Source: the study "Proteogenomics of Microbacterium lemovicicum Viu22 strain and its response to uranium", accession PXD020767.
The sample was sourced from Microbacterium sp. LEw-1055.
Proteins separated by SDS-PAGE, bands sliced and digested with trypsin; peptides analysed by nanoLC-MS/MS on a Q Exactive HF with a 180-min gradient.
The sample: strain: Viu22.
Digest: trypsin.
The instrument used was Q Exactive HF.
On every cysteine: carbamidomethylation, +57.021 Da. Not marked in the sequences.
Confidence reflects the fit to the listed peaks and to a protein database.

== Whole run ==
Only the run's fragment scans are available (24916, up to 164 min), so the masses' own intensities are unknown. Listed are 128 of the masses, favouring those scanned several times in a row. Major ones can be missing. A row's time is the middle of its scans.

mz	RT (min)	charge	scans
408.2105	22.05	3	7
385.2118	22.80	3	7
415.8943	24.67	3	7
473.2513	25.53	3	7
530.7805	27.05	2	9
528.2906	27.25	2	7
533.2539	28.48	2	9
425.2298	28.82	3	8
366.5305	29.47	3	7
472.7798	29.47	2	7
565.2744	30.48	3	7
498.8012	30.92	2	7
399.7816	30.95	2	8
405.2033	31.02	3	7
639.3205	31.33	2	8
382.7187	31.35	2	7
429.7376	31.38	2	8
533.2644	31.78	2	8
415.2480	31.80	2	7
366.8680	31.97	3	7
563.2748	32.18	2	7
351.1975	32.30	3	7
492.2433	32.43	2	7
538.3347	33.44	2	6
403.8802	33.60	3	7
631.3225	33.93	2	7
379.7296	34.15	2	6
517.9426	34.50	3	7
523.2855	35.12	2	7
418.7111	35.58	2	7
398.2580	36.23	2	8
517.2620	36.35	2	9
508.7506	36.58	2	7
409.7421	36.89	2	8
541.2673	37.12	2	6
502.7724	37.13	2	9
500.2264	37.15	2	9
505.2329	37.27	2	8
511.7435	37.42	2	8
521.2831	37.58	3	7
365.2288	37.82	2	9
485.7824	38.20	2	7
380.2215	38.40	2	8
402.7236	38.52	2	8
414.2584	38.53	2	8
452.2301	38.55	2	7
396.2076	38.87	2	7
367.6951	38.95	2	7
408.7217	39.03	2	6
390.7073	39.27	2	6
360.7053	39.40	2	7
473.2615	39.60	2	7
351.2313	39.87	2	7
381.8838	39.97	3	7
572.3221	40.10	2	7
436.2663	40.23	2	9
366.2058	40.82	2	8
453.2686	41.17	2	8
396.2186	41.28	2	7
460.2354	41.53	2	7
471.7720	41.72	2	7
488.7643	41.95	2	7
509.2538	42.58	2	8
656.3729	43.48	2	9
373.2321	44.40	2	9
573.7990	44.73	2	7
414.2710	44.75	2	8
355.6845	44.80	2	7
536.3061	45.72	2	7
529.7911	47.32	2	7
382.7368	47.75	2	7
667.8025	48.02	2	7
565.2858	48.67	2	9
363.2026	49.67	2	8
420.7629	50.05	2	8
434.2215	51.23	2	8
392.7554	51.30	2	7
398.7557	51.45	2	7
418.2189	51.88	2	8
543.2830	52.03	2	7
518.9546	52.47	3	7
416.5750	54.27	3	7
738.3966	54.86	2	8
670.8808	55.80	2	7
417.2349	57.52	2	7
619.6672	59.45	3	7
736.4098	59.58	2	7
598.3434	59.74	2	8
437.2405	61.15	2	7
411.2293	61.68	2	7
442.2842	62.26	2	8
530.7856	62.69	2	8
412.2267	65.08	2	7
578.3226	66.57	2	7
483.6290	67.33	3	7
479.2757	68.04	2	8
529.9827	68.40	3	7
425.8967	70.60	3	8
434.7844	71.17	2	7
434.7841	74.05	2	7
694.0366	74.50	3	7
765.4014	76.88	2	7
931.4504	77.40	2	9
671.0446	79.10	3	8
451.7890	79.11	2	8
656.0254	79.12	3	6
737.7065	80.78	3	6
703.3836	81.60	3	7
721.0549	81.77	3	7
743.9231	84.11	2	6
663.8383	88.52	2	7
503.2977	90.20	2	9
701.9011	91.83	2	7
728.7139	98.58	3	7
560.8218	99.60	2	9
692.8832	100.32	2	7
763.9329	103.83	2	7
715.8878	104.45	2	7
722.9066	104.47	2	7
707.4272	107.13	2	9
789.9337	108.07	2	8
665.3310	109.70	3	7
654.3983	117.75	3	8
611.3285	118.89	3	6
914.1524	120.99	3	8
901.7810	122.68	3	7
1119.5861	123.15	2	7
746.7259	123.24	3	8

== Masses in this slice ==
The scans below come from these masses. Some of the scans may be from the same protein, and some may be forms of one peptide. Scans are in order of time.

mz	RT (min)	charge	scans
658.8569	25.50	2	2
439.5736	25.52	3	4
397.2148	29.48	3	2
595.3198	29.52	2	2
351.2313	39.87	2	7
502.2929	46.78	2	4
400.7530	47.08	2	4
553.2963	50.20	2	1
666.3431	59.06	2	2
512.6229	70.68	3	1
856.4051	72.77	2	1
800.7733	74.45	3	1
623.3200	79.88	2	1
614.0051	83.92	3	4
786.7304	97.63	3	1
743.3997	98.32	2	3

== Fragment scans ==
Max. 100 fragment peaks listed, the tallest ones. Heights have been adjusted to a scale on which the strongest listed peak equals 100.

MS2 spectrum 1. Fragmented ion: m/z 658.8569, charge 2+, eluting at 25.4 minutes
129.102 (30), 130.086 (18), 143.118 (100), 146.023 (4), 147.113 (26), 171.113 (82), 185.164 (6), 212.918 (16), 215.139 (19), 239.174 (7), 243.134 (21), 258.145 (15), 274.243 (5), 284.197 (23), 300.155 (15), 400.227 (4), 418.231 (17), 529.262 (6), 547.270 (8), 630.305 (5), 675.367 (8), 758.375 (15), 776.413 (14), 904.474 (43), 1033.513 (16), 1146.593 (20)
Call: AVLEGATKEAAEK (firm)
Assignments:
y1-H2O: 129.102
y1-NH3: 130.086
a2: 143.118
y1: 147.113
b2: 171.113
int LE-CO: 215.139
int LE: 243.134
y2-H2O: 258.145
b3: 284.197
int LEG: 300.155
y4: 418.231
y5-H2O: 529.262
y5: 547.270
y6: 675.367
y7: 776.413
y9: 904.474
y10: 1033.513
y11: 1146.593

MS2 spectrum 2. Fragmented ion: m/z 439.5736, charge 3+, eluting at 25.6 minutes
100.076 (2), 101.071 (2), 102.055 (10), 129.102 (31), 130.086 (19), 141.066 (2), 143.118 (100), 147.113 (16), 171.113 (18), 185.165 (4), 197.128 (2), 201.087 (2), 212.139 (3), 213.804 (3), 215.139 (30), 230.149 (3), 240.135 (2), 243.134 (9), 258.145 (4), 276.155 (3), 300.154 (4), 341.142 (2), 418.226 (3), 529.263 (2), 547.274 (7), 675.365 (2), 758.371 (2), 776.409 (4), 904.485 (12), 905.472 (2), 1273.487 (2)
Same neutral mass as scan 1, in a different charge state and at about the same time. Recurring here: scan 1's b2, y1, y4, y5, y6, y7 and y9.
Call: AVLEGATKEAAEK (firm)
Assignments:
immonium E: 102.055
y1-H2O: 129.102
y1-NH3: 130.086
a2: 143.118
y1: 147.113
b2: 171.113
int EA: 201.087
int TK-H2O: 212.139
int LE-CO: 215.139
int TK: 230.149
int LE: 243.134
y2-H2O: 258.145
y2: 276.155
int LEG: 300.154
y4: 418.226
y5-H2O: 529.263
y5: 547.274
y6: 675.365
y7: 776.409
y9: 904.485

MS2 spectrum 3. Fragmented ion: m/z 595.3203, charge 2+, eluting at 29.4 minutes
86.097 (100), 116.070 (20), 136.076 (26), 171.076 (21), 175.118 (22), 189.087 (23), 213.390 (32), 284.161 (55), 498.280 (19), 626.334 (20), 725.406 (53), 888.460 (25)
Call: STLYVQSHVR (firm)
Source protein: Tryptophan--tRNA ligase (trpS, A0AAJ5VDB3, Microbacterium maritypicum)
Assignments:
immonium L/I: 86.097
immonium Y: 136.076
b2-H2O: 171.076
y1: 175.118
b2: 189.087
b3-H2O: 284.161
y4: 498.280
y5: 626.334
y6: 725.406
y7: 888.460

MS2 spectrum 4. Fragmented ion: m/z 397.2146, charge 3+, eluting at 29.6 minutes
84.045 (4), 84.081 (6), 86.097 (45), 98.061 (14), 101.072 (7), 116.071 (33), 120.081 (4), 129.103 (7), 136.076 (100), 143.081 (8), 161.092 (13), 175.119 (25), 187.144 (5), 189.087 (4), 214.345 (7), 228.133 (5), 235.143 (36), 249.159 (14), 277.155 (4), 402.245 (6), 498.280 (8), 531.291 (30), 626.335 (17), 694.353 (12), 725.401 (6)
The same neutral mass as scan 3, in a different charge state and at about the same time. The peaks in common include scan 3's b2, y1, y4, y5 and y6.
Call: STLYVQSHVR (firm)
Source protein: Tryptophan--tRNA ligase (trpS, A0AAJ5VDB3, Microbacterium maritypicum)
Assignments:
immonium Q-NH3: 84.045
immonium L/I: 86.097
immonium Q: 101.072
immonium Y: 136.076
a2: 161.092
y1: 175.119
b2: 189.087
int VQ: 228.133
int LY-CO: 249.159
int LY: 277.155
y4: 498.280
y5: 626.335
y6: 725.401

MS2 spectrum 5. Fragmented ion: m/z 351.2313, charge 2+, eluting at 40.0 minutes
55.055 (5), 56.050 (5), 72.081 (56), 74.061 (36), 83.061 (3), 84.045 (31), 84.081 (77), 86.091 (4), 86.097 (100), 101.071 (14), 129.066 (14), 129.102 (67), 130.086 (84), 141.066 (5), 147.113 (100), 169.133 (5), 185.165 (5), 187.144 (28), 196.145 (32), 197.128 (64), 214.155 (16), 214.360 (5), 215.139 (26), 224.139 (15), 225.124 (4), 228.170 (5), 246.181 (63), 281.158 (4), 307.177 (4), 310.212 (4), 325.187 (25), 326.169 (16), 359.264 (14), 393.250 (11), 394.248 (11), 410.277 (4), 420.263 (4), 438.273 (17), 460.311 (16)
Call: not identified

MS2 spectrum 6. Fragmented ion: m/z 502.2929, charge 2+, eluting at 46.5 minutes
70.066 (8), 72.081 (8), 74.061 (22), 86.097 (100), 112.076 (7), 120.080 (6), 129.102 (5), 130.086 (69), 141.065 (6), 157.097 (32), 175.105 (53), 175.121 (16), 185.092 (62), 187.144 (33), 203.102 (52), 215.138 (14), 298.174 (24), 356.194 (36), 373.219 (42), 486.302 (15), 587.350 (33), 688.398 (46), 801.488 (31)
Call: TTLTTLPTR (firm)
Source protein: ABC transporter ATP-binding protein/permease (NMQ05_05535, A0ACD4B985, Microbacterium maritypicum)
Assignments:
immonium P: 70.066
a1: 74.061
immonium L/I: 86.097
a2: 175.105
y1: 175.121
b2-H2O: 185.092
int TL-CO: 187.144
b2: 203.102
int TL: 215.138
b3-H2O: 298.174
y3-NH3: 356.194
y3: 373.219
y4: 486.302
y5: 587.350
y6: 688.398
y7: 801.488

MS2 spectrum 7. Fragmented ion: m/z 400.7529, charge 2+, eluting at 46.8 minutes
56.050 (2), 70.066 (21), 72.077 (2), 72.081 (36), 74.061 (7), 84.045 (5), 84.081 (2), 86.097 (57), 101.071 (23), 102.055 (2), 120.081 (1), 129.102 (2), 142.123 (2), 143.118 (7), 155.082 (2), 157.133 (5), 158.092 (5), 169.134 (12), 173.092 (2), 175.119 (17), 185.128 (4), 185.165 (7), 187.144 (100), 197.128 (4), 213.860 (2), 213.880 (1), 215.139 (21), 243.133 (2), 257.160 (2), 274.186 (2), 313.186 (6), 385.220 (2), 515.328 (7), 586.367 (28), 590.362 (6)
Call: TLALQVR (good)
Assignments:
immonium V: 72.081
a1: 74.061
immonium Q-NH3: 84.045
immonium L/I: 86.097
immonium Q: 101.071
int LA-CO: 157.133
y1-NH3: 158.092
y1: 175.119
int LA: 185.128
a2: 187.144
b2-H2O: 197.128
b2: 215.139
y2-NH3: 257.160
y2: 274.186
int ALQ: 313.186
y3-NH3: 385.220
y4: 515.328
y5: 586.367

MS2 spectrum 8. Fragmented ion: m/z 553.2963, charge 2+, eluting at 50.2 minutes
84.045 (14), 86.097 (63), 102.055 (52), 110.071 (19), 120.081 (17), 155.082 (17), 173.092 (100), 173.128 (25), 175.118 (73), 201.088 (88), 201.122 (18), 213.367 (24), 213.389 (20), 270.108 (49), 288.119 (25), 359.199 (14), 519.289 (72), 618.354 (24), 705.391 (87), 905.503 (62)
Call: AESLSVGLSSR (firm)
Assignments:
immonium E-H2O: 84.045
immonium L/I: 86.097
immonium E: 102.055
a2: 173.092
int SL-CO: 173.128
y1: 175.118
b2: 201.088
int SL: 201.122
b3-H2O: 270.108
b3: 288.119
y5: 519.289
y6: 618.354
y7: 705.391
y9: 905.503

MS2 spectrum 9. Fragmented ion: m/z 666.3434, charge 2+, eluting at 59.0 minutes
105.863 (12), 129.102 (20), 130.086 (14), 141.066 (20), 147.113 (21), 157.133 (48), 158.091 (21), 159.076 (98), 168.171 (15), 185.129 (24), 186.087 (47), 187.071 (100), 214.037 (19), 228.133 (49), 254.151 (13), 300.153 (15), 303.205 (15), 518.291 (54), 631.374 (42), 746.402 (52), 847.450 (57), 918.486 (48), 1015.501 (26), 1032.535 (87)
Call: DAINATDLSQGVK (firm)
Assignments:
y1-H2O: 129.102
y1-NH3: 130.086
y1: 147.113
int AI-CO: 157.133
int NA-CO: 158.091
a2: 159.076
int AI: 185.129
int NA: 186.087
b2: 187.071
int IN: 228.133
b3: 300.153
y3: 303.205
y5: 518.291
y6: 631.374
y7: 746.402
y8: 847.450
y9: 918.486
y10-NH3: 1015.501
y10: 1032.535

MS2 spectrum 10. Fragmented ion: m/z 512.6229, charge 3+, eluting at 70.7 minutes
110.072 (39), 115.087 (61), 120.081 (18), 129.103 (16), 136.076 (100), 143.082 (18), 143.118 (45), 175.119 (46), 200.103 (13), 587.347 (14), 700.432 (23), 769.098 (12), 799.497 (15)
Call: AAGIASEHVLLGLER (good)
Assignments:
immonium H: 110.072
a2: 115.087
b2: 143.082
y1: 175.119
b3: 200.103
y5: 587.347
y6: 700.432
y7: 799.497

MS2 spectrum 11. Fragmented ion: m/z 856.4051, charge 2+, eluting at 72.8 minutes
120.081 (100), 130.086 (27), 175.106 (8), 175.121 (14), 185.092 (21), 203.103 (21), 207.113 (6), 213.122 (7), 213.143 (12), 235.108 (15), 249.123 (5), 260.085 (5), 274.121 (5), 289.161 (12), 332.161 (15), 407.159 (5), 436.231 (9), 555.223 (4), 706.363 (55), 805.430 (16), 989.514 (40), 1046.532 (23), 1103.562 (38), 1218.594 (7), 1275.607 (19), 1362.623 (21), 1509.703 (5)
Call: TTFSGDGGPSVGNVFNR (firm)
Assignments:
immonium F: 120.081
a2: 175.106
y1: 175.121
b2-H2O: 185.092
b2: 203.103
int FS-CO: 207.113
int FS: 235.108
int TF: 249.123
y2: 289.161
b3-H2O: 332.161
int FSGD: 407.159
y3: 436.231
y6: 706.363
y7: 805.430
y9: 989.514
y10: 1046.532
y11: 1103.562
y12: 1218.594
y13: 1275.607
y15: 1509.703

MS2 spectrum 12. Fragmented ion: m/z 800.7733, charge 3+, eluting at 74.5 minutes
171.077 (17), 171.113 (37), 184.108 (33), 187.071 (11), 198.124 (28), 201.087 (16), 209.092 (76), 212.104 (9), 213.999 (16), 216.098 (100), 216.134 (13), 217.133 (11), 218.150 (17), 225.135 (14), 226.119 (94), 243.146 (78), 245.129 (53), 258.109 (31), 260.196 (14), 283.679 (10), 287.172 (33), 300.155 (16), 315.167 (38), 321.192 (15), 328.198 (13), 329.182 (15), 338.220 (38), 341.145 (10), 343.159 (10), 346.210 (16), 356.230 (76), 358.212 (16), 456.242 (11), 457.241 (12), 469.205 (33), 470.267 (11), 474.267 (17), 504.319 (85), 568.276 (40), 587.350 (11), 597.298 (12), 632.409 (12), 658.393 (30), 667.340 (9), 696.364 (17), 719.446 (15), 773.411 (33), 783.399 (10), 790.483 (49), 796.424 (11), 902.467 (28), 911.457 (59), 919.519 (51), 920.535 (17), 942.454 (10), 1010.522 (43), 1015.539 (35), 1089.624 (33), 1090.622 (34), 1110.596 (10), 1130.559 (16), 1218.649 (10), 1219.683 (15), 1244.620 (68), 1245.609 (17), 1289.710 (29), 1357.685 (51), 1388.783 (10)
Call: unidentified
Seems to contain ions of: SGAVKPNEQVVAEGLEASKPFIK (3+, m/z 800.10): b3 216.098, y2 260.196, b4 315.167, y4 504.319, y5 632.409, y6 719.446, b8 783.399, y7 790.483, b9 911.457, y8 919.519, b10 1010.522, y10 1089.624, y12 1289.710, y13 1388.783

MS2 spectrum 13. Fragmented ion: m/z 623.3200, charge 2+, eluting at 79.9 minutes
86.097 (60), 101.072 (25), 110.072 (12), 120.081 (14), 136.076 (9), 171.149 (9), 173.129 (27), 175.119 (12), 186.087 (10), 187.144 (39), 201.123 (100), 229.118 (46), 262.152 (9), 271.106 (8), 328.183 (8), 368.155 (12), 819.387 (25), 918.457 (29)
Call: DLVVDELAESR (firm)
Assignments:
immonium L/I: 86.097
y1: 175.119
a2: 201.123
b2: 229.118
y2: 262.152
b3: 328.183
y7: 819.387
y8: 918.457

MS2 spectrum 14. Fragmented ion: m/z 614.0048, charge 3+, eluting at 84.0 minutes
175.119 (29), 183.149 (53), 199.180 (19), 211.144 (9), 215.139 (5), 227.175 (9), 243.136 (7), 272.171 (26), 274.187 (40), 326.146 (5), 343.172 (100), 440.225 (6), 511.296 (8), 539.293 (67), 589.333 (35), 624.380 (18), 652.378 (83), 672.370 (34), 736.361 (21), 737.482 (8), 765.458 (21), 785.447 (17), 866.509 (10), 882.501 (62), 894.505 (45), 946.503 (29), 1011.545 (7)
Call: RADPVILEPLM(+15.99)SVEVR (firm)
Assignments:
y1: 175.119
int PL-CO: 183.149
int IL-CO: 199.180
int PL: 211.144
int LE-CO: 215.139
int IL: 227.175
int LE: 243.136
y2: 274.187
b3-NH3: 326.146
b3: 343.172
b4: 440.225
a5: 511.296
b5: 539.293
y5: 589.333
a6: 624.380
b6: 652.378
y6-CH4SO: 672.370
y6: 736.361
b7: 765.458
y7-CH4SO: 785.447
a8: 866.509
y8-CH4SO: 882.501
b8: 894.505
y8: 946.503
y9-CH4SO: 1011.545

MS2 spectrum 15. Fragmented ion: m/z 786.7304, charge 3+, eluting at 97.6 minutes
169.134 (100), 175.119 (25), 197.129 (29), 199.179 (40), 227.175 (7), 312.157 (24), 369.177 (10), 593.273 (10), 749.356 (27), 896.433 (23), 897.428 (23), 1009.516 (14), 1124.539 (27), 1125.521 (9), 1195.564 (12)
Call: LLPVDGISSGSHADLFGVSEAMR (good)
Assignments:
int PV-CO: 169.134
y1: 175.119
int PV: 197.129
a2: 199.179
b2: 227.175
int PVD: 312.157
int PVDG: 369.177
y5: 593.273
y7: 749.356
y8: 896.433
y8 M+1: 897.428
y9: 1009.516
y10: 1124.539
y11: 1195.564

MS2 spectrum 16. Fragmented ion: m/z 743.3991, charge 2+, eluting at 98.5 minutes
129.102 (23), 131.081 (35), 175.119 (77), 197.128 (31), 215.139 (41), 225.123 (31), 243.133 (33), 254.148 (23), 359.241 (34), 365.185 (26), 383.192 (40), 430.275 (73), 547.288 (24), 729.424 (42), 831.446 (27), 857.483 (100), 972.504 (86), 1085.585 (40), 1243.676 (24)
Call: ELGTLDGAIADAIAR (firm)
Assignments:
y1: 175.119
a2: 215.139
b2-H2O: 225.123
b2: 243.133
y3: 359.241
b4-H2O: 383.192
y4: 430.275
y7: 729.424
y9: 857.483
y10: 972.504
y11: 1085.585
y13: 1243.676

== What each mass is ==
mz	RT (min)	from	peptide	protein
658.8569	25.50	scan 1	AVLEGATKEAAEK	-
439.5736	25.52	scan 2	AVLEGATKEAAEK	-
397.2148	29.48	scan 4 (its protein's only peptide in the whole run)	STLYVQSHVR	trpS (rests on one peptide)
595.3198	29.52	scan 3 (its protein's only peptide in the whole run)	STLYVQSHVR	trpS (rests on one peptide)
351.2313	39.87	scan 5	not assigned	-
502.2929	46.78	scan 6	TTLTTLPTR	ABC transporter ATP-binding protein/permease (A0ACD4B985)
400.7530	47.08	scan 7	TLALQVR	-
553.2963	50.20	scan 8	AESLSVGLSSR	-
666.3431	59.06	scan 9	DAINATDLSQGVK	-
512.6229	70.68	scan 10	AAGIASEHVLLGLER	-
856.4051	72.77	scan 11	TTFSGDGGPSVGNVFNR	-
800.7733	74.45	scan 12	not assigned	-
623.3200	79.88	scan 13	DLVVDELAESR	-
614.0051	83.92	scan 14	RADPVILEPLM(+15.99)SVEVR	-
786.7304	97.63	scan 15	LLPVDGISSGSHADLFGVSEAMR	-
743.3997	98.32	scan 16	ELGTLDGAIADAIAR	-